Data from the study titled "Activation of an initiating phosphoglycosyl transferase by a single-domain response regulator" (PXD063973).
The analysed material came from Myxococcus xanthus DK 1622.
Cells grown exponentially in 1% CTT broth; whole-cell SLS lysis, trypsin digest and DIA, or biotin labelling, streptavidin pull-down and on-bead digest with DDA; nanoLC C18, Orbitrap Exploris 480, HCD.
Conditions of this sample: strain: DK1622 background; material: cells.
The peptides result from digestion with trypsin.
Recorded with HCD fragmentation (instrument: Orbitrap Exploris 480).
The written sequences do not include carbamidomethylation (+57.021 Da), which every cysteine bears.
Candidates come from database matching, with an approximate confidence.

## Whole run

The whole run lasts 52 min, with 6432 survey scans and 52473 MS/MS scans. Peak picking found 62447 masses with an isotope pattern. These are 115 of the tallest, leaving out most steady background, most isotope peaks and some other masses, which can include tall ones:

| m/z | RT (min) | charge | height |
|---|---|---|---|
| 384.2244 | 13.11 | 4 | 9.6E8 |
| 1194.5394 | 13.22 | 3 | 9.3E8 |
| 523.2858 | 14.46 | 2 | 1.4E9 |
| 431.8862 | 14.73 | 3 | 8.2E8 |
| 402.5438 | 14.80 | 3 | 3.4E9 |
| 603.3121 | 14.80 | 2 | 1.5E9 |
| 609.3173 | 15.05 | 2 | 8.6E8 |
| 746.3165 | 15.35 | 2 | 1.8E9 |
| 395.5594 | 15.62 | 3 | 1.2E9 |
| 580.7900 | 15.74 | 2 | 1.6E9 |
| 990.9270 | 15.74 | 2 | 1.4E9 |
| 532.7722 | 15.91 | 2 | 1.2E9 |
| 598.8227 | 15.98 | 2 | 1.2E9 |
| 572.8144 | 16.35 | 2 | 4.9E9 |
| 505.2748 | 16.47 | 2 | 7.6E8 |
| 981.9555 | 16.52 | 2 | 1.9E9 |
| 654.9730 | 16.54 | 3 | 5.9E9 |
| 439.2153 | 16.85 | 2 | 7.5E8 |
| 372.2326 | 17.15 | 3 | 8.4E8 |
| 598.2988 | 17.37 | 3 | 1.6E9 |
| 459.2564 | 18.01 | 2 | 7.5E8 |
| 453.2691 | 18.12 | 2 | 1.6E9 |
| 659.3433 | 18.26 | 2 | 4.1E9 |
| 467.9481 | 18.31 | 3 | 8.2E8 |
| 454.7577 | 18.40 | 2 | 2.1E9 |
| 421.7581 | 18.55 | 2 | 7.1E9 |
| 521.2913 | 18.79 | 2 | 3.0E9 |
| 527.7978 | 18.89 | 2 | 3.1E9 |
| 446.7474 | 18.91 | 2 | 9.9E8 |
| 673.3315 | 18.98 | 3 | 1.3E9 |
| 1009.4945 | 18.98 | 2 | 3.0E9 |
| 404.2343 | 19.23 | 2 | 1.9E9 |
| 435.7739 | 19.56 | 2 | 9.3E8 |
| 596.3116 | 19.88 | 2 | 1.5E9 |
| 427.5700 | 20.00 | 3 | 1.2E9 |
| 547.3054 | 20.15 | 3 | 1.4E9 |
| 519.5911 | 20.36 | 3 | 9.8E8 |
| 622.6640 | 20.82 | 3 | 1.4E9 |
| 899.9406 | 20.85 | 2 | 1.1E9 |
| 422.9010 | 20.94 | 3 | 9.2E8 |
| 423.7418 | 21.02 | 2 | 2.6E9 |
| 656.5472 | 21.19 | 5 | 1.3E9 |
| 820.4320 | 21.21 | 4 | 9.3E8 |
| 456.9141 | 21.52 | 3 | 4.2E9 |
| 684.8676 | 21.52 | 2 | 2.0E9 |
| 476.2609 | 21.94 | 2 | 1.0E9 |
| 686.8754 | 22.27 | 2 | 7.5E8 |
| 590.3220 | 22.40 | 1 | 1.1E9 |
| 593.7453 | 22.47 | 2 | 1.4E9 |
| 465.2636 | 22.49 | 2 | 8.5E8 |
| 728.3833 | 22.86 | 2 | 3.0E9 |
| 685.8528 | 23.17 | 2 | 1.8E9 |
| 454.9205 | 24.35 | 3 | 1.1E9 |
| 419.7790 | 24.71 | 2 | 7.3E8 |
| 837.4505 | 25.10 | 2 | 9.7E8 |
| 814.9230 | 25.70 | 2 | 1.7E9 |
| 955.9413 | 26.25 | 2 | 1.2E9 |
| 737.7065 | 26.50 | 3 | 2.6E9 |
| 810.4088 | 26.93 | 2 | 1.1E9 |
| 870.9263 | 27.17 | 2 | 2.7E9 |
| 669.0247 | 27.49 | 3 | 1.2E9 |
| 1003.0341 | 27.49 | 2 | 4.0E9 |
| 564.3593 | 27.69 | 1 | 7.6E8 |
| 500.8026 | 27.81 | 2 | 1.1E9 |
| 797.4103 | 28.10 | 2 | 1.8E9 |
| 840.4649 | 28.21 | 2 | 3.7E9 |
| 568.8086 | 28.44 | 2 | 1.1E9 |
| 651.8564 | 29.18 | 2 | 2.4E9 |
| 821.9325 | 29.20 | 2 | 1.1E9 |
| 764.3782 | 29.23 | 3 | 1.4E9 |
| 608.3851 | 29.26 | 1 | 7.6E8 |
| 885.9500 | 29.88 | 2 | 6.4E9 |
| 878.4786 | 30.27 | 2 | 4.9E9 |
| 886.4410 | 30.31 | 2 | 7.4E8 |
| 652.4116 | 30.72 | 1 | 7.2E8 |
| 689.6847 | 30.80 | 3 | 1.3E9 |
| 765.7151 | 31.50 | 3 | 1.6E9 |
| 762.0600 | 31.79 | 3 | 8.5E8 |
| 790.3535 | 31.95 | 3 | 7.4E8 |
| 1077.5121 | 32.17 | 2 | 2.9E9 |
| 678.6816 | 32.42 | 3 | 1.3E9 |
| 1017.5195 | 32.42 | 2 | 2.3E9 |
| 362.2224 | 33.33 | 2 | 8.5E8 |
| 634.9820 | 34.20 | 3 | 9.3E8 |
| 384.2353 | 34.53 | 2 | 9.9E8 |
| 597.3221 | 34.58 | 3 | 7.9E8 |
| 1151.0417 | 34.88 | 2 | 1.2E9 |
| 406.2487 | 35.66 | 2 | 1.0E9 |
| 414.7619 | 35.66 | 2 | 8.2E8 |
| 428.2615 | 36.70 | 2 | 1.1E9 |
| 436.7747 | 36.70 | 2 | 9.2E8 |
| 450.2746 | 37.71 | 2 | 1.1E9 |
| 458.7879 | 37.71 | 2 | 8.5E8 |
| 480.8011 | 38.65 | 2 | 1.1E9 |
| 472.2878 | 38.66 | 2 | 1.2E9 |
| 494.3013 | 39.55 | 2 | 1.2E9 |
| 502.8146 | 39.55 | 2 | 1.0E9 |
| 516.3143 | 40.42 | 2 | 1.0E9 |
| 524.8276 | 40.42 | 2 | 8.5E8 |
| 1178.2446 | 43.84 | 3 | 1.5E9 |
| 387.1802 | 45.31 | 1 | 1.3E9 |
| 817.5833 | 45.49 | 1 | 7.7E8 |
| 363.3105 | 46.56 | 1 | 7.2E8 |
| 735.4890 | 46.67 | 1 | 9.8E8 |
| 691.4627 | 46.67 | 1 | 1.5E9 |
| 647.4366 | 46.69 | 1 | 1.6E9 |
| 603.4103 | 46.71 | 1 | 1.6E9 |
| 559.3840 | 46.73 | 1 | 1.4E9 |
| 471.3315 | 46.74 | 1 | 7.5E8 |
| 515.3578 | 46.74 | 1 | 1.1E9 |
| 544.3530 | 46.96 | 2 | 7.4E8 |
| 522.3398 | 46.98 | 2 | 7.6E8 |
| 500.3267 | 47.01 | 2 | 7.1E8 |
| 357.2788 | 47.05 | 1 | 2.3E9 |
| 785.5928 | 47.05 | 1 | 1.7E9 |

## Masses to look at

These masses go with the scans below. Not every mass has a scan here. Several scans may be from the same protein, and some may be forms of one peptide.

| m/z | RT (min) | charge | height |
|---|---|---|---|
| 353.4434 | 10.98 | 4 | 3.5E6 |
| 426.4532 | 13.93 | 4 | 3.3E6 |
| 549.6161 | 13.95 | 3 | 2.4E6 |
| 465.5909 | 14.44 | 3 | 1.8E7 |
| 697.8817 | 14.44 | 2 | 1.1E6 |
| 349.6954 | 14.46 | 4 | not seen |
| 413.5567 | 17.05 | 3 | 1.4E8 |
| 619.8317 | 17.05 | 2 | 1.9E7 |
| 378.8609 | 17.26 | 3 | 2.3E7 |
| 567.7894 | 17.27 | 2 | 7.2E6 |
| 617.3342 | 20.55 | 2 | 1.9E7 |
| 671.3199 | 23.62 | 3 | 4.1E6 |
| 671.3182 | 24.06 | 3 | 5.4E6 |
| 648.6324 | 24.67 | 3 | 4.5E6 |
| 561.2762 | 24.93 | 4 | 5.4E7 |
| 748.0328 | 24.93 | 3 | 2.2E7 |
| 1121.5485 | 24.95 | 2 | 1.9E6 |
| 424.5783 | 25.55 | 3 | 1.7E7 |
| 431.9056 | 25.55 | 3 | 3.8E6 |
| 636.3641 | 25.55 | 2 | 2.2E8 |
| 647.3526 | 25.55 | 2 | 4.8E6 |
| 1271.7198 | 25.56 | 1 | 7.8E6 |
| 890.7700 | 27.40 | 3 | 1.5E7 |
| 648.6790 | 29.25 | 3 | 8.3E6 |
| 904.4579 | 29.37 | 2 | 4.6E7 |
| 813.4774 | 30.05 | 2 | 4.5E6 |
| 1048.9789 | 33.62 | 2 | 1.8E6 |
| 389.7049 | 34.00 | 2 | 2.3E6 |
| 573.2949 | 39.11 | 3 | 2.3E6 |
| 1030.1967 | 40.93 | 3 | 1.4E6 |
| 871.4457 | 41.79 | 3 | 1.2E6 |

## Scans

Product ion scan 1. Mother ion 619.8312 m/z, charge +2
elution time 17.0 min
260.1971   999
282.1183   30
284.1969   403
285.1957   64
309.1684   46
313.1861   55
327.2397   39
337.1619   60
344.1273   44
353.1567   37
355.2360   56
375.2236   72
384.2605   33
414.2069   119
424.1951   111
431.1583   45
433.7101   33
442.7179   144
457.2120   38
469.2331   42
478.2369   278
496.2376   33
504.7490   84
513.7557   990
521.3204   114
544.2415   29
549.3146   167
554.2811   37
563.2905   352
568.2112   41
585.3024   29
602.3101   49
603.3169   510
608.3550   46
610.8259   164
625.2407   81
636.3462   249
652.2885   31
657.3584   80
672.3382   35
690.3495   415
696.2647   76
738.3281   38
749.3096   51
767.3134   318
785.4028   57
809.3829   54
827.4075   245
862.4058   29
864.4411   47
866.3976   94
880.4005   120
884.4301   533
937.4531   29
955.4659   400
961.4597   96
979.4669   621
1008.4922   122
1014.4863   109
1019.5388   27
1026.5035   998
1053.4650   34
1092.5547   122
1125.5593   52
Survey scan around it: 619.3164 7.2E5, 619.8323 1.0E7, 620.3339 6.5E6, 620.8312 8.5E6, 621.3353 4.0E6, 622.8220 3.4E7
Best hit: LVAAGHSPMDLK
Assignment confidence: 0.99
From: Chaperonin GroEL 1 (groEL1, Q1D3Y5)
Identified fragments: {"260.1971": "y2", "1026.5035": "y10", "513.7557": "y10²⁺", "979.4669": "b10", "884.4301": "y8", "603.3169": "y5", "690.3495": "y6", "284.1969": "b3", "955.4659": "y9", "563.2905": "y11²⁺", "478.2369": "y9²⁺", "636.3462": "b7", "827.4075": "y7", "549.3146": "b6", "610.8259": "precursor-H2O²⁺", "442.7179": "y8²⁺", "1092.5547": "b11", "1008.4922": "y10-H2O", "414.2069": "y7²⁺", "521.3204": "a6", "961.4597": "b10-H2O", "504.7490": "y10-H2O²⁺", "375.2236": "y3", "337.1619": "y6-NH3²⁺", "355.2360": "b4", "864.4411": "b9", "608.3550": "a7", "431.1583": "int SPMD", "344.1273": "int PMD", "469.2331": "y9-H2O²⁺", "327.2397": "a4", "457.2120": "int PMDL", "353.1567": "int AGHS", "554.2811": "y11-H2O²⁺", "672.3382": "y6-H2O", "433.7101": "y8-H2O²⁺", "282.1183": "int GHS", "585.3024": "y5-H2O", "937.4531": "y9-H2O"}

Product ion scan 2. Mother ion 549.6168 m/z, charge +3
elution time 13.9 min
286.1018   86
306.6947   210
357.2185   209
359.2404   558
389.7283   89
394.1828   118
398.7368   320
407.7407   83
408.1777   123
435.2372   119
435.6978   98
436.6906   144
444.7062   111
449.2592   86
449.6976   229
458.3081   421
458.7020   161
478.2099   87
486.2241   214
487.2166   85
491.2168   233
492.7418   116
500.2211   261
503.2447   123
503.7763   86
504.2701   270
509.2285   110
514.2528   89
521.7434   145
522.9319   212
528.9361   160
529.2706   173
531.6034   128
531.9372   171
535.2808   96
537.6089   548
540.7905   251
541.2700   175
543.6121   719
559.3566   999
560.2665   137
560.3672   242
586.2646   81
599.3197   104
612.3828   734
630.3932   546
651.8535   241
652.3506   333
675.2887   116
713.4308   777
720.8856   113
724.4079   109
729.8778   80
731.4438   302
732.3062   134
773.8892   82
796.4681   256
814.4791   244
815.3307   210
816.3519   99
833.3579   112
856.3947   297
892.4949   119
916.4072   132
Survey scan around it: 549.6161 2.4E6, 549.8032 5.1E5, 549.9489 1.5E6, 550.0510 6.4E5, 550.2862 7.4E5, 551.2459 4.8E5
Best hit: TSDKAGDGTTT[Dehydrated]ATVLAR
Assignment confidence: 0.60
Runners-up: TSDKAGDGTT[Dehydrated]TATVLAR, probability 0.25
From: Chaperonin GroEL 1 (groEL1, Q1D3Y5)
Identified fragments for the first candidate: {"559.3566": "y5", "713.4308": "y7", "612.3828": "y6-H2O", "543.6121": "precursor-H2O³⁺", "359.2404": "y3", "630.3932": "y6", "458.3081": "y4", "398.7368": "y8-H2O²⁺", "500.2211": "b11-H2O²⁺", "796.4681": "y8-H2O", "814.4791": "y8", "486.2241": "b5-NH3", "306.6947": "y6-H2O²⁺", "357.2185": "y7²⁺", "458.7020": "b10-H2O²⁺", "560.2665": "b6", "732.3062": "b8", "916.4072": "b10-H2O", "408.1777": "b9-H2O²⁺", "503.2447": "b5", "675.2887": "b7", "833.3579": "b9", "509.2285": "b11²⁺", "599.3197": "y13-H2O²⁺", "535.2808": "y11-H2O²⁺", "286.1018": "b3-H2O", "449.2592": "y9-H2O²⁺", "407.7407": "y8²⁺", "586.2646": "b13-H2O²⁺", "729.8778": "y15²⁺"}

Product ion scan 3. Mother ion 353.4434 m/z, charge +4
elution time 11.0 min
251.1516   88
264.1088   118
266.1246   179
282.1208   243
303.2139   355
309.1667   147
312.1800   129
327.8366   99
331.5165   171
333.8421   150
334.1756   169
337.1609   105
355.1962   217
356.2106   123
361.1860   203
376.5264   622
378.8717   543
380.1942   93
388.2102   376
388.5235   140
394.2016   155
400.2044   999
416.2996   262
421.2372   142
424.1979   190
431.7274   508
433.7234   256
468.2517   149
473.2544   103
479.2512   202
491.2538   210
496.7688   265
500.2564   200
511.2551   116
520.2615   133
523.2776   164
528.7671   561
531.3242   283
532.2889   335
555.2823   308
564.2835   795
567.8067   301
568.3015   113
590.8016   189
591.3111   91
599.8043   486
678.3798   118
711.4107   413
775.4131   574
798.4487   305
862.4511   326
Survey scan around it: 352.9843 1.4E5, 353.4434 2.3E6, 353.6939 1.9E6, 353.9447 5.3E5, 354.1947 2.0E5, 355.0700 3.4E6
Relative to scan 1, this peptide measures about 172.10 Da heavier. Shifted by that mass, divided by the ion's charge: scan 1's y5 to 775.4131 (y6 here), y6 to 862.4511 (y7 here), y7²⁺ to 500.2564 (y8²⁺ here), y8²⁺ to 528.7671 (y9²⁺ here), y9²⁺ to 564.2835 (y10²⁺ here).
Best hit: LVAAGHSPM[Oxidation]DLKR
Assignment confidence: 0.99
From: Chaperonin GroEL 1 (groEL1, Q1D3Y5)
Identified fragments: {"400.2044": "y11³⁺", "564.2835": "y10²⁺", "376.5264": "y10³⁺", "775.4131": "y6", "528.7671": "y9²⁺", "431.7274": "y7²⁺", "599.8043": "y11²⁺", "711.4107": "y6-CH4SO", "388.2102": "y6²⁺", "303.2139": "y2", "532.2889": "y10-CH4SO²⁺", "862.4511": "y7", "555.2823": "y10-H2O²⁺", "798.4487": "y7-CH4SO", "567.8067": "y11-CH4SO²⁺", "531.3242": "y4", "496.7688": "y9-CH4SO²⁺", "416.2996": "y3", "282.1208": "int GHS", "491.2538": "y8-H2O²⁺", "500.2564": "y8²⁺", "590.8016": "y11-H2O²⁺", "266.1246": "int AGH", "334.1756": "y8³⁺ M+1", "333.8421": "y8³⁺", "356.2106": "y6-CH4SO²⁺", "264.1088": "int GHS-H2O", "337.1609": "int AAGH"}

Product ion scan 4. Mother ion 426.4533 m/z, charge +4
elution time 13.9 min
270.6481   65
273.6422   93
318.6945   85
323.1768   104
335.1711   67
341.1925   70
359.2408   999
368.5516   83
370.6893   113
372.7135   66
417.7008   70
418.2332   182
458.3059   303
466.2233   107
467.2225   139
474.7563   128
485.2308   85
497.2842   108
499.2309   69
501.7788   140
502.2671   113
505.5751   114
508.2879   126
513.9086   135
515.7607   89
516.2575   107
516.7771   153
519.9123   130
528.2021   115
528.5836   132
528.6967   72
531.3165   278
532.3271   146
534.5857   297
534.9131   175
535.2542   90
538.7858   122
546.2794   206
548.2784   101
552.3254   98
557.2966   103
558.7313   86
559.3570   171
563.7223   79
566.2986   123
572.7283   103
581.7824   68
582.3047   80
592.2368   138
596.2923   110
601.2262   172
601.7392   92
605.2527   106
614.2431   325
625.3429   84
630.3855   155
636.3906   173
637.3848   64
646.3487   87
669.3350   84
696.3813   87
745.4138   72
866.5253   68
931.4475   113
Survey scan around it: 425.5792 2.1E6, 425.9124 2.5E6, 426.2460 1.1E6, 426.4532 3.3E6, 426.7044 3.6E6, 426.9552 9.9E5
Best hit: TSDKAGDGTTTATVLAR, carrying a calcium ion in place of two protons (+37.947 Da) at an undetermined site
Assignment confidence: 0.40
Runners-up: something else, probability 0.60
From: Chaperonin GroEL 1 (groEL1, Q1D3Y5), if the peptide is right
Identified fragments: {"359.2408": "y3", "614.2431": "b13-H2O²⁺", "458.3059": "y4", "534.5857": "y16³⁺", "559.3570": "y5", "630.3855": "y6", "528.2021": "b11-H2O²⁺", "505.5751": "y15³⁺", "572.7283": "b12²⁺", "485.2308": "b5-H2O", "563.7223": "b12-H2O²⁺", "528.6967": "b11-NH3²⁺"}

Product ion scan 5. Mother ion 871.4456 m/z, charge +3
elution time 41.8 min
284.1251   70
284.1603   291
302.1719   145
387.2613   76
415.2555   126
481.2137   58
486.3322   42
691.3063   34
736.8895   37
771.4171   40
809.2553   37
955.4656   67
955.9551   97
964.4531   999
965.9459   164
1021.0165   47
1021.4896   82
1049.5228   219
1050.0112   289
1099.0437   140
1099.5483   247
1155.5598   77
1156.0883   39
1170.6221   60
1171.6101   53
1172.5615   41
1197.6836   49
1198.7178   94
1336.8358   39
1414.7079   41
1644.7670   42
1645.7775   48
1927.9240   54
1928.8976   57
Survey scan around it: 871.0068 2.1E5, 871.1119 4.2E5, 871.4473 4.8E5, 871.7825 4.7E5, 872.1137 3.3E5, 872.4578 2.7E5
Best hit: TSLIVGLPGETEEDFEMLKEFVK via the M+1 peak
Assignment confidence: 0.90
From: Ribosomal protein uS12 methylthiotransferase RimO (rimO, Q1DC90)
Identified fragments: {"964.4531": "y16²⁺", "284.1603": "b3-H2O", "1099.5483": "y19²⁺ M+1", "1049.5228": "y18²⁺", "302.1719": "b3", "1099.0437": "y19²⁺", "415.2555": "b4", "955.9551": "y16-NH3²⁺", "1155.5598": "y20²⁺", "387.2613": "a4", "284.1251": "int PGE", "955.4656": "y16-H2O²⁺", "1170.6221": "y9", "1927.9240": "y16", "1645.7775": "y13 M+1", "1644.7670": "y13", "1414.7079": "y11"}

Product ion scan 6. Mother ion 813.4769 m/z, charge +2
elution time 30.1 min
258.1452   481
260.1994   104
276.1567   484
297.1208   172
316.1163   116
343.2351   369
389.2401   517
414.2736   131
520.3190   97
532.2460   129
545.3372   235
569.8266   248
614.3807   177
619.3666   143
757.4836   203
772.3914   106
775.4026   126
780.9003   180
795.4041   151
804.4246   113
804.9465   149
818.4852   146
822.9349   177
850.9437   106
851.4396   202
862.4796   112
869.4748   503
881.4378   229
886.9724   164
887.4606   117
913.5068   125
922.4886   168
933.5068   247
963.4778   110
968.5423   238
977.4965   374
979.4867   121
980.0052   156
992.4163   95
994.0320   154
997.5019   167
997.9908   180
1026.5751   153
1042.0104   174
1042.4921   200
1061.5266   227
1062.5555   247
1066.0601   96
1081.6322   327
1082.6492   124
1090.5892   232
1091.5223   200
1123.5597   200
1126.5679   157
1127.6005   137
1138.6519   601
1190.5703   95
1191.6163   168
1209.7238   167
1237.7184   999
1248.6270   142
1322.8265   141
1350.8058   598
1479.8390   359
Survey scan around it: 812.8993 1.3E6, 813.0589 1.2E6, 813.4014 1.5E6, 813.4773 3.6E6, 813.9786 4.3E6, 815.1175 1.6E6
Best hit: not identified

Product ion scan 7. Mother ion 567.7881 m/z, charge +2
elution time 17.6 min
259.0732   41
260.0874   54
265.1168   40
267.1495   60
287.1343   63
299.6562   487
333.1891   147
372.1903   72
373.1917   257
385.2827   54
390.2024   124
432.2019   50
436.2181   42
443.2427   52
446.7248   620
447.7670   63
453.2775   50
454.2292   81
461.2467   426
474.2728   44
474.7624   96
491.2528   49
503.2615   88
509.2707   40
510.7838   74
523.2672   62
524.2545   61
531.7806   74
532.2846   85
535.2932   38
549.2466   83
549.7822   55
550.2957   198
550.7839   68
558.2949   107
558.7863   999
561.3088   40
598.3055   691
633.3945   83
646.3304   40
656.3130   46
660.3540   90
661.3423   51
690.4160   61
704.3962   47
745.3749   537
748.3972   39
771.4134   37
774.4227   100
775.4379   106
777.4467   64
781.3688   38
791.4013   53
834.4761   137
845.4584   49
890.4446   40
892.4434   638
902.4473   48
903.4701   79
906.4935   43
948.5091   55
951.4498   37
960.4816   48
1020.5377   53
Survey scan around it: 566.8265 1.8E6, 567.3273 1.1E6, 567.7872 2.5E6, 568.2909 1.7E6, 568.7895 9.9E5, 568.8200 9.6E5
Best hit: EIFFHQSAR
Assignment confidence: 0.99
From: Chaperonin GroEL 1 (groEL1, Q1D3Y5)
Identified fragments: {"558.7863": "precursor-H2O²⁺", "598.3055": "y5", "892.4434": "y7", "446.7248": "y7²⁺", "745.3749": "y6", "299.6562": "y5²⁺", "461.2467": "y4", "373.1917": "y6²⁺", "333.1891": "y3", "390.2024": "b3", "503.2615": "y8²⁺", "372.1903": "b3-H2O", "287.1343": "int QSA", "432.2019": "int FFH", "656.3130": "b5-H2O"}

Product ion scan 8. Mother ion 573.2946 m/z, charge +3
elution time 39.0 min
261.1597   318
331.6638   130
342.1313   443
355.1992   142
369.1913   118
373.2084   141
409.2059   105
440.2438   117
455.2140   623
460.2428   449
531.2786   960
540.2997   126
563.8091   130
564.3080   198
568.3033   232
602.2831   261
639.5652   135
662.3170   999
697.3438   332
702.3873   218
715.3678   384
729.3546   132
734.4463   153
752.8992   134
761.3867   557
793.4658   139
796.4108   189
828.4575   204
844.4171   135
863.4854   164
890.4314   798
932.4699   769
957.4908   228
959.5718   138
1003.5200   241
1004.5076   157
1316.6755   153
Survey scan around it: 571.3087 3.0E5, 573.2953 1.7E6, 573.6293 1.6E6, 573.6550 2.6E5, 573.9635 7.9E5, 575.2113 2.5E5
Best hit: IFPDELIEVMASEPK
Assignment confidence: 0.99
From: Ribosomal protein uS12 methylthiotransferase RimO (rimO, Q1DC90)
Identified fragments: {"662.3170": "y6", "531.2786": "y5", "890.4314": "y8", "455.2140": "int PDEL", "761.3867": "y7", "460.2428": "y4", "342.1313": "int PDE", "715.3678": "b6", "697.3438": "int PDELIE", "261.1597": "b2", "602.2831": "b5", "1003.5200": "y9", "957.4908": "b8", "828.4575": "b7", "355.1992": "y3-H2O", "373.2084": "y3", "331.6638": "y6²⁺"}

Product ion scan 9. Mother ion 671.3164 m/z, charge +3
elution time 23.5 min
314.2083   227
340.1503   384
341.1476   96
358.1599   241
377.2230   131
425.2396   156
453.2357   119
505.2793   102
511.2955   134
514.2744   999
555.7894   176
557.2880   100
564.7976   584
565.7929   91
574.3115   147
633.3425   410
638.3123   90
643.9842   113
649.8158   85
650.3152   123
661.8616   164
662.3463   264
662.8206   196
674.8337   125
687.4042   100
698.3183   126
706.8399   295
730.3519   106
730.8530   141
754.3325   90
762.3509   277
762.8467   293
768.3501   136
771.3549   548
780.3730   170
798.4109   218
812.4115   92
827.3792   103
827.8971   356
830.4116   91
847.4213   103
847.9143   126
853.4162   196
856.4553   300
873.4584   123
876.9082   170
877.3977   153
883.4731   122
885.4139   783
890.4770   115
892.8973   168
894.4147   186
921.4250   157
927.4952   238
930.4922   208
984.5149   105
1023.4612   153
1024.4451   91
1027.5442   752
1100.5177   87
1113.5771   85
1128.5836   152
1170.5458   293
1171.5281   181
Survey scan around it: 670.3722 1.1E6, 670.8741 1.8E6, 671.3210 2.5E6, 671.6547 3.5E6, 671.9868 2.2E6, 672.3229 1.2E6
Best hit: EIDLENKFENM[Oxidation]GAQMVK
Assignment confidence: 0.90
From: Chaperonin GroEL 1 (groEL1, Q1D3Y5)
Identified fragments: {"885.4139": "y15²⁺", "771.3549": "y13²⁺", "633.3425": "y6", "340.1503": "b3-H2O", "827.8971": "y14²⁺", "706.8399": "y12²⁺", "1170.5458": "y10", "762.8467": "y13-NH3²⁺", "762.3509": "y13-H2O²⁺", "358.1599": "b3", "853.4162": "y15-CH4SO²⁺", "894.4147": "y8", "876.9082": "y15-NH3²⁺", "780.3730": "y7", "1023.4612": "y9", "877.3977": "y8-NH3", "377.2230": "y3", "698.3183": "y12-NH3²⁺", "674.8337": "y12-CH4SO²⁺", "650.3152": "y11²⁺ M+1", "453.2357": "b4-H2O", "505.2793": "y4", "754.3325": "b13²⁺", "1100.5177": "b9-H2O", "649.8158": "y11²⁺"}

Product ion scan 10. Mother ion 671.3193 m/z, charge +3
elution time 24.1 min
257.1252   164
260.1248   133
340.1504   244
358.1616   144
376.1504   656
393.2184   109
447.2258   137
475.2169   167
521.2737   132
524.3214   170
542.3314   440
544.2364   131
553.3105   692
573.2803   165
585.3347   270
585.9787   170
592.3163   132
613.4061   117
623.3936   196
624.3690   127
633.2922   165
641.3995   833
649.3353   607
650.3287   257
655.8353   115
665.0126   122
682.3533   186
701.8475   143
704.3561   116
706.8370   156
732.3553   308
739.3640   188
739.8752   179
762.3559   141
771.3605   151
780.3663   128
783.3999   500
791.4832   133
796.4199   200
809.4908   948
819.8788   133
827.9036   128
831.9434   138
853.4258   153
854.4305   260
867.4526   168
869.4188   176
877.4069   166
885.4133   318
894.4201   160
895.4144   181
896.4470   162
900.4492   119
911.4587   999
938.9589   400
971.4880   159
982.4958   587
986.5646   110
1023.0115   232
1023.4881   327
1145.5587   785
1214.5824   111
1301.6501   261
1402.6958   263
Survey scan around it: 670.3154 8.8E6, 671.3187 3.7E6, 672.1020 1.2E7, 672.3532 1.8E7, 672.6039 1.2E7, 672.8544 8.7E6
Same precursor as scan 9. A modification may sit on another residue here, which would move the fragments between the two sites. The peaks in common include that scan's b3, y7, y8, y12²⁺, y13²⁺, y14²⁺ and y15²⁺.
Best hit: EIDLENKFENMGAQM[Oxidation]VK
Assignment confidence: 0.99
From: Chaperonin GroEL 1 (groEL1, Q1D3Y5)
Identified fragments: {"649.3353": "y6", "885.4133": "y15²⁺", "585.3347": "y6-CH4SO", "340.1504": "b3-H2O", "739.3640": "y13-CH4SO²⁺", "894.4201": "y8", "971.4880": "b8-H2O", "706.8370": "y12²⁺", "771.3605": "y13²⁺", "358.1616": "b3", "762.3559": "y13-H2O²⁺", "521.2737": "y4", "592.3163": "y5", "827.9036": "y14²⁺", "780.3663": "y7", "1214.5824": "b10-H2O", "393.2184": "y3"}
Probable second peptide in the scan: KVLNSVPAPYDVTGVYAGATEPTHAK [z=4] - b5 542.3314, y5 553.3105, b6 641.3995, y6 682.3533, y7 783.3999, b8 809.4908, y9 911.4587, y10 982.4958, y11 1145.5587, y13 1301.6501, y14 1402.6958

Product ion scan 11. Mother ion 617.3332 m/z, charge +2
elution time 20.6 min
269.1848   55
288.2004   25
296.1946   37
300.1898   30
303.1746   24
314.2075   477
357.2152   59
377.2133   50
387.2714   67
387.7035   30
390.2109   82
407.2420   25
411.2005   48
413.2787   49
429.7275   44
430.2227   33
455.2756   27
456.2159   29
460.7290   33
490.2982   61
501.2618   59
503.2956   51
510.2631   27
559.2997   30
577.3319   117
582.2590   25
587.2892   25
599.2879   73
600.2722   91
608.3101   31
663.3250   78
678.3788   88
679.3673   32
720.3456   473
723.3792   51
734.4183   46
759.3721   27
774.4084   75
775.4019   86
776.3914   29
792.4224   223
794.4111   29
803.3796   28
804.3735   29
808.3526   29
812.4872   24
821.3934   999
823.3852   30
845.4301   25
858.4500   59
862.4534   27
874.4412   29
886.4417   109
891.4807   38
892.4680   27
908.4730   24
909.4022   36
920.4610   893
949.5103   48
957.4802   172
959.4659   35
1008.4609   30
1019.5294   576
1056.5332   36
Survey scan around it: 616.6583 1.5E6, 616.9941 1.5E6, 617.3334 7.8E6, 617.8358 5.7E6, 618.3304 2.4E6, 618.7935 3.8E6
Best hit: TLVVTGCLSQR
Assignment confidence: 0.99
From: Ribosomal protein uS12 methylthiotransferase RimO (rimO, Q1DC90)
Identified fragments: {"821.3934": "y7", "920.4610": "y8", "1019.5294": "y9", "314.2075": "b3", "720.3456": "y6", "390.2109": "y3", "663.3250": "y5", "357.2152": "int VVTG", "501.2618": "y9-H2O²⁺", "503.2956": "y4", "413.2787": "b4", "411.2005": "y7²⁺", "296.1946": "b3-H2O", "300.1898": "int VVT", "804.3735": "y7-NH3", "803.3796": "y7-H2O", "303.1746": "y2"}
Probable second peptide in the scan: GVLHTTGGYAVNTSLTTR [z=3] - y3 377.2133, b4 407.2420, y4 490.2982, y5 577.3319, y6 678.3788, b8 723.3792, y7 792.4224, b9 886.4417, b10 957.4802

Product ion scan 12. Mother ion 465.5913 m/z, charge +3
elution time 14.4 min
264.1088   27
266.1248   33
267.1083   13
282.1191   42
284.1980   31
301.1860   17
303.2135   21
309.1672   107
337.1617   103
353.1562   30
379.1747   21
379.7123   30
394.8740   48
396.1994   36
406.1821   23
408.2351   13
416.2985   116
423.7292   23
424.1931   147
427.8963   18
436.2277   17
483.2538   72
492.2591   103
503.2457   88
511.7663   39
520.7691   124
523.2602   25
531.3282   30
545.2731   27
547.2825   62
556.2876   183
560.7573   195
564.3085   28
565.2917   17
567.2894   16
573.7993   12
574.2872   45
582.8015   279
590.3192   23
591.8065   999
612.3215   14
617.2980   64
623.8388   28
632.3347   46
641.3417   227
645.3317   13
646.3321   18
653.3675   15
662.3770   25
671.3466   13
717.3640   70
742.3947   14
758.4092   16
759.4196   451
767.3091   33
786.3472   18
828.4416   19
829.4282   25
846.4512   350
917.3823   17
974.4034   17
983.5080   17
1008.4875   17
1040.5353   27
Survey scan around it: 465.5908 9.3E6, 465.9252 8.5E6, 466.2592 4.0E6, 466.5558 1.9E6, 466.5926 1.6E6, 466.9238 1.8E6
Against scan 3, the neutral mass is about 15.99 Da lighter. The peaks in common include scan 3's y2, y3 and y4. Shifted by that mass, divided by the ion's charge: that scan's y6 to 759.4196, y7 to 846.4512, y7²⁺ to 423.7292, y8²⁺ to 492.2591, y9²⁺ to 520.7691.
Best hit: LVAAGHSPMDLKR
Assignment confidence: 0.99
From: Chaperonin GroEL 1 (groEL1, Q1D3Y5)
Identified fragments: {"591.8065": "y11²⁺", "759.4196": "y6", "846.4512": "y7", "582.8015": "y11-H2O²⁺", "641.3417": "y12²⁺", "556.2876": "y10²⁺", "520.7691": "y9²⁺", "416.2985": "y3", "337.1617": "int AAGH", "492.2591": "y8²⁺", "483.2538": "y8-H2O²⁺", "547.2825": "y10-H2O²⁺", "394.8740": "y11³⁺", "632.3347": "y12-H2O²⁺", "282.1191": "int GHS", "511.7663": "y9-H2O²⁺", "266.1248": "int AGH", "284.1980": "b3", "353.1562": "int AGHS", "531.3282": "y4", "264.1088": "int GHS-H2O", "1040.5353": "y9", "829.4282": "y7-NH3", "423.7292": "y7²⁺", "303.2135": "y2", "379.1747": "int GHSP", "828.4416": "y7-H2O", "427.8963": "y12³⁺", "983.5080": "y8", "742.3947": "y6-NH3"}

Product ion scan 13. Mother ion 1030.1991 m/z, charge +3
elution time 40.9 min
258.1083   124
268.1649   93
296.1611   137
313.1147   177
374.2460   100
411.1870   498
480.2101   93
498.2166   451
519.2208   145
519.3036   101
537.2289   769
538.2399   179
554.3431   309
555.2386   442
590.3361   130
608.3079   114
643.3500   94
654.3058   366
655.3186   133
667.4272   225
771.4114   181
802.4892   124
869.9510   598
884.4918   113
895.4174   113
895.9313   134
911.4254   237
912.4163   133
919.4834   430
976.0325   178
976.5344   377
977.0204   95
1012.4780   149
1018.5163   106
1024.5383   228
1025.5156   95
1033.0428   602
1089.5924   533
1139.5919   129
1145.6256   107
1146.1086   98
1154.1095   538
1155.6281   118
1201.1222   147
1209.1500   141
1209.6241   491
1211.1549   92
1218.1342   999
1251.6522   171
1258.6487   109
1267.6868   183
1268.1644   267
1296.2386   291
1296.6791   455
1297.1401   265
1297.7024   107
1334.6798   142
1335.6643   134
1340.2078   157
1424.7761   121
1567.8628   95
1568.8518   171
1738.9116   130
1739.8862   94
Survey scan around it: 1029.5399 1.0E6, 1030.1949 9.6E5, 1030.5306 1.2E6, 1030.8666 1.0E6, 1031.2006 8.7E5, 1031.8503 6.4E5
Best hit: [Gln->pyro-Glu]-QLADSGVQELNLVAQDLTAYGHDLPGRPK
Assignment confidence: 0.99
From: Ribosomal protein uS12 methylthiotransferase RimO (rimO, Q1DC90)
Identified fragments: {"1218.1342": "y22²⁺", "537.2289": "b6-H2O", "1033.0428": "y19²⁺", "869.9510": "y16²⁺", "1154.1095": "y21²⁺", "1089.5924": "y20²⁺", "411.1870": "b4", "1209.6241": "y22-NH3²⁺", "498.2166": "b5", "555.2386": "b6", "919.4834": "y17²⁺", "976.5344": "y9", "654.3058": "b7", "554.3431": "y5", "911.4254": "b9", "1024.5383": "precursor-NH3³⁺", "667.4272": "y6", "1267.6868": "y23²⁺", "976.0325": "y18²⁺", "1209.1500": "y22-H2O²⁺", "296.1611": "b3", "1738.9116": "y16", "1139.5919": "y10", "258.1083": "int QE", "1424.7761": "y13", "1258.6487": "y23-H2O²⁺", "480.2101": "b5-H2O", "268.1649": "a3"}

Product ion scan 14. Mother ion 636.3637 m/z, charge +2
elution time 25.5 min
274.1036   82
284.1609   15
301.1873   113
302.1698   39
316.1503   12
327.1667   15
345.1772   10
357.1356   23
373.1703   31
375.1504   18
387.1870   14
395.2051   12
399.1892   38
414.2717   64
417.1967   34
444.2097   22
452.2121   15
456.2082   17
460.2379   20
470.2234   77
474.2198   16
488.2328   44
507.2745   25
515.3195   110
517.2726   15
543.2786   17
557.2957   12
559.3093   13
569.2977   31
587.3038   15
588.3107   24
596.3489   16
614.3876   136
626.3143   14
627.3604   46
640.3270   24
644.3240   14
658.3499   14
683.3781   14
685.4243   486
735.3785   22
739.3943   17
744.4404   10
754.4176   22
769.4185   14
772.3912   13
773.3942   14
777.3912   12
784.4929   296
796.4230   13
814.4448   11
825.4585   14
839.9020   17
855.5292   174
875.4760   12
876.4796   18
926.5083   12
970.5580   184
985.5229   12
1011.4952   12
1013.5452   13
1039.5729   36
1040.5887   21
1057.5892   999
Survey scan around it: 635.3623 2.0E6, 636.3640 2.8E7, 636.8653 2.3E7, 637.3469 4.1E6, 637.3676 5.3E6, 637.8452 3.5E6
Best hit: TLSDAVAVTLGPK
Assignment confidence: 0.99
From: Chaperonin GroEL 1 (groEL1, Q1D3Y5)
Identified fragments: {"1057.5892": "y11", "685.4243": "y7", "784.4929": "y8", "970.5580": "y10", "855.5292": "y9", "614.3876": "y6", "301.1873": "y3", "515.3195": "y5", "274.1036": "int SDA", "470.2234": "b5-H2O", "414.2717": "y4", "627.3604": "precursor-H2O²⁺", "488.2328": "b5", "302.1698": "b3", "399.1892": "b4-H2O", "1039.5729": "y11-H2O", "417.1967": "b4", "373.1703": "int SDAV", "569.2977": "b6-H2O", "640.3270": "b7-H2O", "460.2379": "a5", "739.3943": "b8-H2O", "587.3038": "b6", "284.1609": "b3-H2O", "387.1870": "int LSDA", "559.3093": "a6", "316.1503": "int LSD"}

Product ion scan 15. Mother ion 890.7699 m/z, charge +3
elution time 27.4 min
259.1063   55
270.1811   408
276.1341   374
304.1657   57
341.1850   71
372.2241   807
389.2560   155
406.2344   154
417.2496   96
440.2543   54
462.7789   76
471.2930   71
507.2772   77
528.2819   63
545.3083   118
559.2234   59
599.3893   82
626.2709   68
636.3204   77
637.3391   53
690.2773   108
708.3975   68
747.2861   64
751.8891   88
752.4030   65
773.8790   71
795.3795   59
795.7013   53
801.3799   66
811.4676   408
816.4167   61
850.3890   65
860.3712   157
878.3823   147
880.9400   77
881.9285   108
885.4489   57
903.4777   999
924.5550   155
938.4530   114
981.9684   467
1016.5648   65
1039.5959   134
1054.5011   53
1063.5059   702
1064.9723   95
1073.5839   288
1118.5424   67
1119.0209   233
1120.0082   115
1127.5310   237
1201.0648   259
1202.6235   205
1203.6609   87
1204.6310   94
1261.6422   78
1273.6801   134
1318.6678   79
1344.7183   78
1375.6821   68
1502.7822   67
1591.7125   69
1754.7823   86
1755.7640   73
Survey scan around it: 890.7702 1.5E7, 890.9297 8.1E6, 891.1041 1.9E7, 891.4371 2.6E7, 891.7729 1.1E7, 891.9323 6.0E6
Best hit: LGVFQYSDEEGTAAYDLPDKVPQK
Assignment confidence: 0.99
From: Ribosomal protein uS12 methylthiotransferase RimO (rimO, Q1DC90)
Identified fragments: {"372.2241": "y3", "1063.5059": "y19²⁺", "981.9684": "y18²⁺", "270.1811": "b3", "811.4676": "y7", "276.1341": "int FQ", "1201.0648": "y21²⁺", "1127.5310": "y20²⁺", "1119.0209": "y20-NH3²⁺", "924.5550": "y8", "389.2560": "a4", "406.2344": "y7²⁺", "1273.6801": "y11", "545.3083": "b5", "938.4530": "y17²⁺", "417.2496": "b4", "751.8891": "y14²⁺", "599.3893": "y5", "1344.7183": "y12", "880.9400": "y16²⁺", "462.7789": "y8²⁺", "341.1850": "int PDK", "471.2930": "y4", "1502.7822": "y14", "528.2819": "b5-NH3", "816.4167": "y15²⁺", "304.1657": "int GVF", "637.3391": "y11²⁺", "1054.5011": "y19-H2O²⁺"}
Probable second peptide in the scan: SFGGGGGGMGLPGLETTASK [z=2] - y5 507.2772, y6 636.3204, b11 878.3823, y9 903.4777, y10 1016.5648, y11 1073.5839, y12 1204.6310, y13 1261.6422, y14 1318.6678, y15 1375.6821

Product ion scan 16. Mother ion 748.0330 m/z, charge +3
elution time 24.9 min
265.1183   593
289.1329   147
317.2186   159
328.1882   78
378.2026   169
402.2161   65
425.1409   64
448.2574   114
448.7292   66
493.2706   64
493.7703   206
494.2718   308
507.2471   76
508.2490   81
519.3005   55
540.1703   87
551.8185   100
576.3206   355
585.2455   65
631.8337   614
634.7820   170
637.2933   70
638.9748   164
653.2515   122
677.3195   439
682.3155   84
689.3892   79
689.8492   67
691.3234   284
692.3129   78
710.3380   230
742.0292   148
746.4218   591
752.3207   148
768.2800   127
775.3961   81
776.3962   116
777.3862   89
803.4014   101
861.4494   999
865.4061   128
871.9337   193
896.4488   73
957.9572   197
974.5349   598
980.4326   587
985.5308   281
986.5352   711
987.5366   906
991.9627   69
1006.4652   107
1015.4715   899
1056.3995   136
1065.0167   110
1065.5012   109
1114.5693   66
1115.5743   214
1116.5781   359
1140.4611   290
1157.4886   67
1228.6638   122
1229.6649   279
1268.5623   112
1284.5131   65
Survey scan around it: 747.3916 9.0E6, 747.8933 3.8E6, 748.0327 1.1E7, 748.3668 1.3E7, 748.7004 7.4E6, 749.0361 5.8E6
Best hit: LVDGDHDIDCKIDGIGAMGLK
Assignment confidence: 0.99
From: Protein YjdM (MXAN_6155, Q1CZ87)
Identified fragments: {"861.4494": "y9", "1015.4715": "y19²⁺", "631.8337": "y12²⁺", "974.5349": "y10", "746.4218": "y8", "980.4326": "b9", "677.3195": "y19³⁺", "576.3206": "y6", "1140.4611": "b10", "691.3234": "b12²⁺", "710.3380": "y20³⁺", "957.9572": "y18²⁺", "871.9337": "y16²⁺", "634.7820": "b11²⁺", "638.9748": "y18³⁺", "317.2186": "y3", "742.0292": "precursor-H2O³⁺", "752.3207": "b7", "289.1329": "int CK", "865.4061": "b8", "448.2574": "y4", "1268.5623": "b11", "1065.0167": "y20²⁺", "1006.4652": "y19-H2O²⁺", "803.4014": "y15²⁺", "551.8185": "y11²⁺", "682.3155": "b12-H2O²⁺", "328.1882": "b3", "637.2933": "b6", "991.9627": "b19²⁺", "402.2161": "int CKI", "425.1409": "int DGDH", "519.3005": "y5"}

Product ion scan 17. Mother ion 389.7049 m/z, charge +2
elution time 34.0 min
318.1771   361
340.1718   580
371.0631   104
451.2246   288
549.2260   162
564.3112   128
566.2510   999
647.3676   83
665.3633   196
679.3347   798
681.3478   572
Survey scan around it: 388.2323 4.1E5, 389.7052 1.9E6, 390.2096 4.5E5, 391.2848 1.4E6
Best hit: not identified

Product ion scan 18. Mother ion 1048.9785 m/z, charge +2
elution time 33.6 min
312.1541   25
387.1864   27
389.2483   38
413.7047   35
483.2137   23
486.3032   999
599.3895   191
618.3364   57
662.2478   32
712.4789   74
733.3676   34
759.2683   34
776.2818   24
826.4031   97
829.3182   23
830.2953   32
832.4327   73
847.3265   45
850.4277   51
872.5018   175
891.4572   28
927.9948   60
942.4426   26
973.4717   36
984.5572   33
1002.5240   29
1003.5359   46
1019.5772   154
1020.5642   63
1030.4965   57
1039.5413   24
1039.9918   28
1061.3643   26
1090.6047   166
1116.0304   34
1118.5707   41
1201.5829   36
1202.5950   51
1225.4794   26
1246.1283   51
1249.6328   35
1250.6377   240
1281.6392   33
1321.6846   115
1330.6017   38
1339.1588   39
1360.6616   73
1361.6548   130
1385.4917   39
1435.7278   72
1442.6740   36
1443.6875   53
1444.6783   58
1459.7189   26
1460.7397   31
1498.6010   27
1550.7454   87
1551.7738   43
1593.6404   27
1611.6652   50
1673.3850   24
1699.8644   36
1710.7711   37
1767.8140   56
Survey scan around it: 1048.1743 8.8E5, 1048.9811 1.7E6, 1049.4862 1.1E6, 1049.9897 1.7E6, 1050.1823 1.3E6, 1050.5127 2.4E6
Best hit: ISEGCDNACAFCIIPTLR
Assignment confidence: 0.99
From: Ribosomal protein uS12 methylthiotransferase RimO (rimO, Q1DC90)
Identified fragments: {"486.3032": "y4", "1250.6377": "y10", "599.3895": "y5", "872.5018": "y7", "1090.6047": "y9", "1019.5772": "y8", "1321.6846": "y11", "1550.7454": "y13", "712.4789": "y6", "1435.7278": "y12", "1767.8140": "y15", "1611.6652": "b14", "847.3265": "b8", "1385.4917": "b12", "389.2483": "y3", "1710.7711": "y14", "759.2683": "b7-NH3", "662.2478": "b6", "830.2953": "b8-NH3", "1039.9918": "precursor-H2O²⁺", "1593.6404": "b14-H2O", "387.1864": "b4", "1498.6010": "b13", "1061.3643": "b10-NH3", "1225.4794": "b11", "312.1541": "b3-H2O", "776.2818": "b7", "829.3182": "b8-H2O"}

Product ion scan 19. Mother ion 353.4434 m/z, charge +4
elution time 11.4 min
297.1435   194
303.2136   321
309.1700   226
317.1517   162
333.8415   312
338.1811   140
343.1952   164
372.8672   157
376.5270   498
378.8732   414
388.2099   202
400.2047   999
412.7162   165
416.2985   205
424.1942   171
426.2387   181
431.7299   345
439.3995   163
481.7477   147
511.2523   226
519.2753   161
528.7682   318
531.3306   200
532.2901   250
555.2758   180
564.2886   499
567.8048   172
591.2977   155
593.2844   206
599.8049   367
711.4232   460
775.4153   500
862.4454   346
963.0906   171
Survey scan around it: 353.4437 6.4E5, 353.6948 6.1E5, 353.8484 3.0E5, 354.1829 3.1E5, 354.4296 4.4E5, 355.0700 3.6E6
Same precursor as scan 3 and at about the same time. Shared peaks include that scan's y7, y7²⁺, y8³⁺, y9²⁺, y10²⁺, y10³⁺, y11²⁺ and y11³⁺.
Best hit: LVAAGHSPM[Oxidation]DLKR
Assignment confidence: 0.99
From: Chaperonin GroEL 1 (groEL1, Q1D3Y5)
Identified fragments: {"400.2047": "y11³⁺", "775.4153": "y6", "564.2886": "y10²⁺", "376.5270": "y10³⁺", "599.8049": "y11²⁺", "862.4454": "y7", "431.7299": "y7²⁺", "303.2136": "y2", "528.7682": "y9²⁺", "333.8415": "y8³⁺", "532.2901": "y10-CH4SO²⁺", "416.2985": "y3", "388.2099": "y6²⁺", "531.3306": "y4", "555.2758": "y10-H2O²⁺", "567.8048": "y11-CH4SO²⁺", "591.2977": "y11-NH3²⁺"}

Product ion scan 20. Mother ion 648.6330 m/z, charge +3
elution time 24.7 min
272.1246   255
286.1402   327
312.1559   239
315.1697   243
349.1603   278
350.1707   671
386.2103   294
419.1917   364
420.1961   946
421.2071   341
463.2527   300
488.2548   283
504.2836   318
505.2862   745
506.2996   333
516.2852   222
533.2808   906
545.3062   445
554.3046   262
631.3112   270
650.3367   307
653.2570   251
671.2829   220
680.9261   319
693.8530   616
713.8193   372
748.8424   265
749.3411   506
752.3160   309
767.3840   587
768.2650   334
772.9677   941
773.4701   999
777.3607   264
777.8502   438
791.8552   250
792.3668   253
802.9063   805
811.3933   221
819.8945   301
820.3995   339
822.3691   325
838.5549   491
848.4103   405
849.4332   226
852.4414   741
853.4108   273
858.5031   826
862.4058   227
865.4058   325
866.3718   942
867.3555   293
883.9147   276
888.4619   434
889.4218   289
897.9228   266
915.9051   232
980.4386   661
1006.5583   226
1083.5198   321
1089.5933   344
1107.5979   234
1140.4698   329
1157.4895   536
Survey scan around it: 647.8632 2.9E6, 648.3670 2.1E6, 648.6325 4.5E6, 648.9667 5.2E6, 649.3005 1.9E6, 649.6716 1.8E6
Against scan 16, the neutral mass is about 298.20 Da lighter. The peaks in common include scan 16's b7, b8, b9 and b10. Moved by the same mass, divided by the ion's charge: scan 16's y19²⁺ to 866.3718 (y16²⁺ here), y20²⁺ to 915.9051 (y17²⁺ here).
Best hit: LVDGDHDIDCKIDGIGAM
Assignment confidence: 0.99
From: Protein YjdM (MXAN_6155, Q1CZ87)
Identified fragments: {"866.3718": "y16²⁺", "980.4386": "b9", "713.8193": "y13-H2O²⁺", "1140.4698": "b10", "865.4058": "b8", "752.3160": "b7", "889.4218": "b17-NH3²⁺", "853.4108": "b16-H2O²⁺", "897.9228": "b17²⁺", "748.8424": "b13²⁺", "777.3607": "b14²⁺", "915.9051": "y17²⁺", "862.4058": "b16²⁺"}

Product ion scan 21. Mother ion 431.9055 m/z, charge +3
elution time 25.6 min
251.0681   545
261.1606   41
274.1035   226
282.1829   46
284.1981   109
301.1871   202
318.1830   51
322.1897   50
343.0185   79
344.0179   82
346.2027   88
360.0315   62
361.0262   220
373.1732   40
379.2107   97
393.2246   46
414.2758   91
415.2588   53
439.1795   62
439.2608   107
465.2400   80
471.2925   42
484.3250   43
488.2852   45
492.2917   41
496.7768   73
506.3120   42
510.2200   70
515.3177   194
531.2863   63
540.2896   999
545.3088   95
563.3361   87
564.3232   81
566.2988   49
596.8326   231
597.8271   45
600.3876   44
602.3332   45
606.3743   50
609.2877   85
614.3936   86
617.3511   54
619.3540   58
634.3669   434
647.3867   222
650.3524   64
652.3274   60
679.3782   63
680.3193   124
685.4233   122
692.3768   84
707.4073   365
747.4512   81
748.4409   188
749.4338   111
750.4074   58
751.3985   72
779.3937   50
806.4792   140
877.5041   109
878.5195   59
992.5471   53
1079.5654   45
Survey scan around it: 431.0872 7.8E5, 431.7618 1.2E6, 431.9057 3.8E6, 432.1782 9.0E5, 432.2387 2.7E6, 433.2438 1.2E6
Relative to scan 14, the neutral mass is about 21.98 Da heavier. Shared peaks include that scan's y3, y4, y5, y6 and y7. Moved by the same mass: scan 14's b4 to 439.1795, b5 to 510.2200, b6 to 609.2877, y10 to 992.5471, y11 to 1079.5654.
Best hit: TLSDAVAVTLGPK and a sodium ion in place of a proton (+21.982 Da), position not fixed by the fragments
Assignment confidence: 0.90
From: Chaperonin GroEL 1 (groEL1, Q1D3Y5)
Identified fragments: {"540.2896": "y11²⁺", "596.8326": "y12²⁺", "301.1871": "y3", "515.3177": "y5", "680.3193": "b7", "685.4233": "y7", "414.2758": "y4", "614.3936": "y6", "609.2877": "b6", "496.7768": "y10²⁺", "751.3985": "a8", "510.2200": "b5", "531.2863": "y11-H2O²⁺", "439.1795": "b4", "652.3274": "a7", "992.5471": "y10", "779.3937": "b8", "1079.5654": "y11"}

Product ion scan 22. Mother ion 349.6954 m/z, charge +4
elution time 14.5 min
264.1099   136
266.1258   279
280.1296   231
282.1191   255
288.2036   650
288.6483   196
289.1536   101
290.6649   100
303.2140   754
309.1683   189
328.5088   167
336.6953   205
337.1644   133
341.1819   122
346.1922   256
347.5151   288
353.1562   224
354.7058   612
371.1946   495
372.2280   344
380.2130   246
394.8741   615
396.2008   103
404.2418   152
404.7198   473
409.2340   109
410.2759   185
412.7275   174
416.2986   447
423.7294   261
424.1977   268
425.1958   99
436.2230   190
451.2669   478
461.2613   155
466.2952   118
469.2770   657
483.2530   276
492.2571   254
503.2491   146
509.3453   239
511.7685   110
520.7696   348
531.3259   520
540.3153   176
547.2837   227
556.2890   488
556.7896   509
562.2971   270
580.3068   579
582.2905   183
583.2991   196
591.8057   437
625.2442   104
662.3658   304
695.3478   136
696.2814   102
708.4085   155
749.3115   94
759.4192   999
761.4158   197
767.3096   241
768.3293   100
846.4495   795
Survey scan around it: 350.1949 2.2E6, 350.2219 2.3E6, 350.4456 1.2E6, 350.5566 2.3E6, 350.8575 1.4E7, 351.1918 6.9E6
Best hit: LVAAGHSPMDLKR via the M+1 peak
Assignment confidence: 0.99
From: Chaperonin GroEL 1 (groEL1, Q1D3Y5)
Identified fragments: {"759.4192": "y6", "846.4495": "y7", "303.2140": "y2", "394.8741": "y11³⁺", "531.3259": "y4", "556.7896": "y10²⁺ M+1", "371.1946": "y10³⁺", "556.2890": "y10²⁺", "416.2986": "y3", "591.8057": "y11²⁺", "520.7696": "y9²⁺", "662.3658": "y5", "347.5151": "y9³⁺", "266.1258": "int AGH", "483.2530": "y8-H2O²⁺", "423.7294": "y7²⁺", "282.1191": "int GHS", "492.2571": "y8²⁺", "380.2130": "y6²⁺", "547.2837": "y10-H2O²⁺", "353.1562": "int AGHS", "583.2991": "y11-NH3²⁺", "328.5088": "y8³⁺", "264.1099": "int GHS-H2O", "337.1644": "int AAGH", "511.7685": "y9-H2O²⁺"}

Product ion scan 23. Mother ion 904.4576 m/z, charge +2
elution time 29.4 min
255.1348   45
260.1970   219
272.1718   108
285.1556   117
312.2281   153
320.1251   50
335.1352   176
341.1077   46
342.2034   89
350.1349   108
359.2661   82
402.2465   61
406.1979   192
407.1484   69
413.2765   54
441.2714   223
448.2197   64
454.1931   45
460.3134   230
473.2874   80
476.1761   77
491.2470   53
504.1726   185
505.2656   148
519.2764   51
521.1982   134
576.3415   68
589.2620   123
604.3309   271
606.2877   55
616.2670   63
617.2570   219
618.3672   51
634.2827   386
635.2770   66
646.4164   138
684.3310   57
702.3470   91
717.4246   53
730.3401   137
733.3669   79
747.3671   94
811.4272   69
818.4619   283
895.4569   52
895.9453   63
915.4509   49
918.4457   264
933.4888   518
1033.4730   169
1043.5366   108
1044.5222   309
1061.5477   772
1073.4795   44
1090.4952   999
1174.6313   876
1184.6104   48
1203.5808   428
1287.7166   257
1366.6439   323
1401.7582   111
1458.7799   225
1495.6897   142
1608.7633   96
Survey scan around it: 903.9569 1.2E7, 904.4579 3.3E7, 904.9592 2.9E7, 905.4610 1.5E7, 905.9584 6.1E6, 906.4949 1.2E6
Best hit: DAYGNLLQDGDSVTVIK
Assignment confidence: 0.99
From: Protein YjdM (MXAN_6155, Q1CZ87)
Identified fragments: {"1174.6313": "y11", "1061.5477": "y10", "933.4888": "y9", "634.2827": "b6", "1044.5222": "y10-NH3", "818.4619": "y8", "1287.7166": "y12", "460.3134": "y4", "1458.7799": "y14", "260.1970": "y2", "617.2570": "b6-NH3", "504.1726": "b5-NH3", "335.1352": "int YGN", "646.4164": "y6", "730.3401": "b7-NH3", "521.1982": "b5", "285.1556": "int GNL", "1401.7582": "y13", "1043.5366": "y10-H2O", "350.1349": "b3", "747.3671": "b7", "359.2661": "y3", "811.4272": "y15²⁺", "448.2197": "int YGNL", "895.9453": "precursor-NH3²⁺", "616.2670": "b6-H2O", "606.2877": "a6", "413.2765": "int VTVI", "895.4569": "precursor-H2O²⁺"}

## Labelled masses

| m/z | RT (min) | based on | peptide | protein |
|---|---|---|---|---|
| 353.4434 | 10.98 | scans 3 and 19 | LVAAGHSPM[Oxidation]DLKR | groEL1 |
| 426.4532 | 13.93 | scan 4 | TSDKAGDGTTTATVLAR + a calcium ion in place of two protons (+37.947 Da) (site open) (only a guess) | groEL1, if the peptide is right |
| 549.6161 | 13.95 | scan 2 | TSDKAGDGTTT[Dehydrated]ATVLAR (site uncertain) | groEL1 |
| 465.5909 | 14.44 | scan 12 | LVAAGHSPMDLKR | groEL1 |
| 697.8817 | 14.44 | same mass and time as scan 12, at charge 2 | LVAAGHSPMDLKR | groEL1 |
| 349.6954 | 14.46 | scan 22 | LVAAGHSPMDLKR via the M+1 peak | groEL1 |
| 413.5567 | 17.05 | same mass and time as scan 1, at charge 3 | LVAAGHSPMDLK | groEL1 |
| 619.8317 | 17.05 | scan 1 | LVAAGHSPMDLK | groEL1 |
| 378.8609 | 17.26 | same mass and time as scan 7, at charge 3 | EIFFHQSAR | groEL1 |
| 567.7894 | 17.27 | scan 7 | EIFFHQSAR | groEL1 |
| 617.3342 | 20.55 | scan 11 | TLVVTGCLSQR | rimO |
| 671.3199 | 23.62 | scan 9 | EIDLENKFENM[Oxidation]GAQMVK | groEL1 |
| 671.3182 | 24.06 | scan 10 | EIDLENKFENMGAQM[Oxidation]VK | groEL1 |
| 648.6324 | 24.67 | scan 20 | LVDGDHDIDCKIDGIGAM | Protein YjdM (Q1CZ87) |
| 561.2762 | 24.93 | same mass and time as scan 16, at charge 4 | LVDGDHDIDCKIDGIGAMGLK | Protein YjdM (Q1CZ87) |
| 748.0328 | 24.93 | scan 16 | LVDGDHDIDCKIDGIGAMGLK | Protein YjdM (Q1CZ87) |
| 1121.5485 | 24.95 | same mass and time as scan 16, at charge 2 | LVDGDHDIDCKIDGIGAMGLK | Protein YjdM (Q1CZ87) |
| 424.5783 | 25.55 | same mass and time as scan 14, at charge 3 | TLSDAVAVTLGPK | groEL1 |
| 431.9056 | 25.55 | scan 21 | TLSDAVAVTLGPK with a sodium ion in place of a proton (+21.982 Da) (unlocalised) | groEL1 |
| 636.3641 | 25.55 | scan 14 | TLSDAVAVTLGPK | groEL1 |
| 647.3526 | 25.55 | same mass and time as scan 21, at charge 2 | TLSDAVAVTLGPK and a sodium ion in place of a proton (+21.982 Da), position not fixed by the fragments | groEL1 |
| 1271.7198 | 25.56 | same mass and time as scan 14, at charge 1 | TLSDAVAVTLGPK | groEL1 |
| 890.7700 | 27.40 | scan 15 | LGVFQYSDEEGTAAYDLPDKVPQK | rimO |
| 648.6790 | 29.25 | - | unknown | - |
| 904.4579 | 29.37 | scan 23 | DAYGNLLQDGDSVTVIK | Protein YjdM (Q1CZ87) |
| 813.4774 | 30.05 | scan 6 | unknown | - |
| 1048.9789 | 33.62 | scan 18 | ISEGCDNACAFCIIPTLR | rimO |
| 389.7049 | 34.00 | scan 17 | unknown | - |
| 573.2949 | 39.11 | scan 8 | IFPDELIEVMASEPK | rimO |
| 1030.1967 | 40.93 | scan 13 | [Gln->pyro-Glu]-QLADSGVQELNLVAQDLTAYGHDLPGRPK | rimO |
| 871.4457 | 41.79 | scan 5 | TSLIVGLPGETEEDFEMLKEFVK via the M+1 peak | rimO |

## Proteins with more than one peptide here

- Scans 1, 2, 3, 7, 9, 10, 12, 14, 19, 21 and 22: 6 peptides of Chaperonin GroEL 1 (groEL1, Q1D3Y5). These scans cover residues 5-13, 22-34, 59-75, 81-97 and 106-118 of its 547 residues. Scan 4 may belong here too.
- Scans 5, 8, 11, 13, 15 and 18: 6 peptides of Ribosomal protein uS12 methylthiotransferase RimO (rimO, Q1DC90). These scans cover residues 80-90, 154-171, 188-216, 241-255, 302-324 and 331-354 of its 476 residues.
- Scans 16, 20 and 23: 3 peptides of Protein YjdM (MXAN_6155, Q1CZ87). These scans cover residues 48-64 and 86-106 of its 113 residues.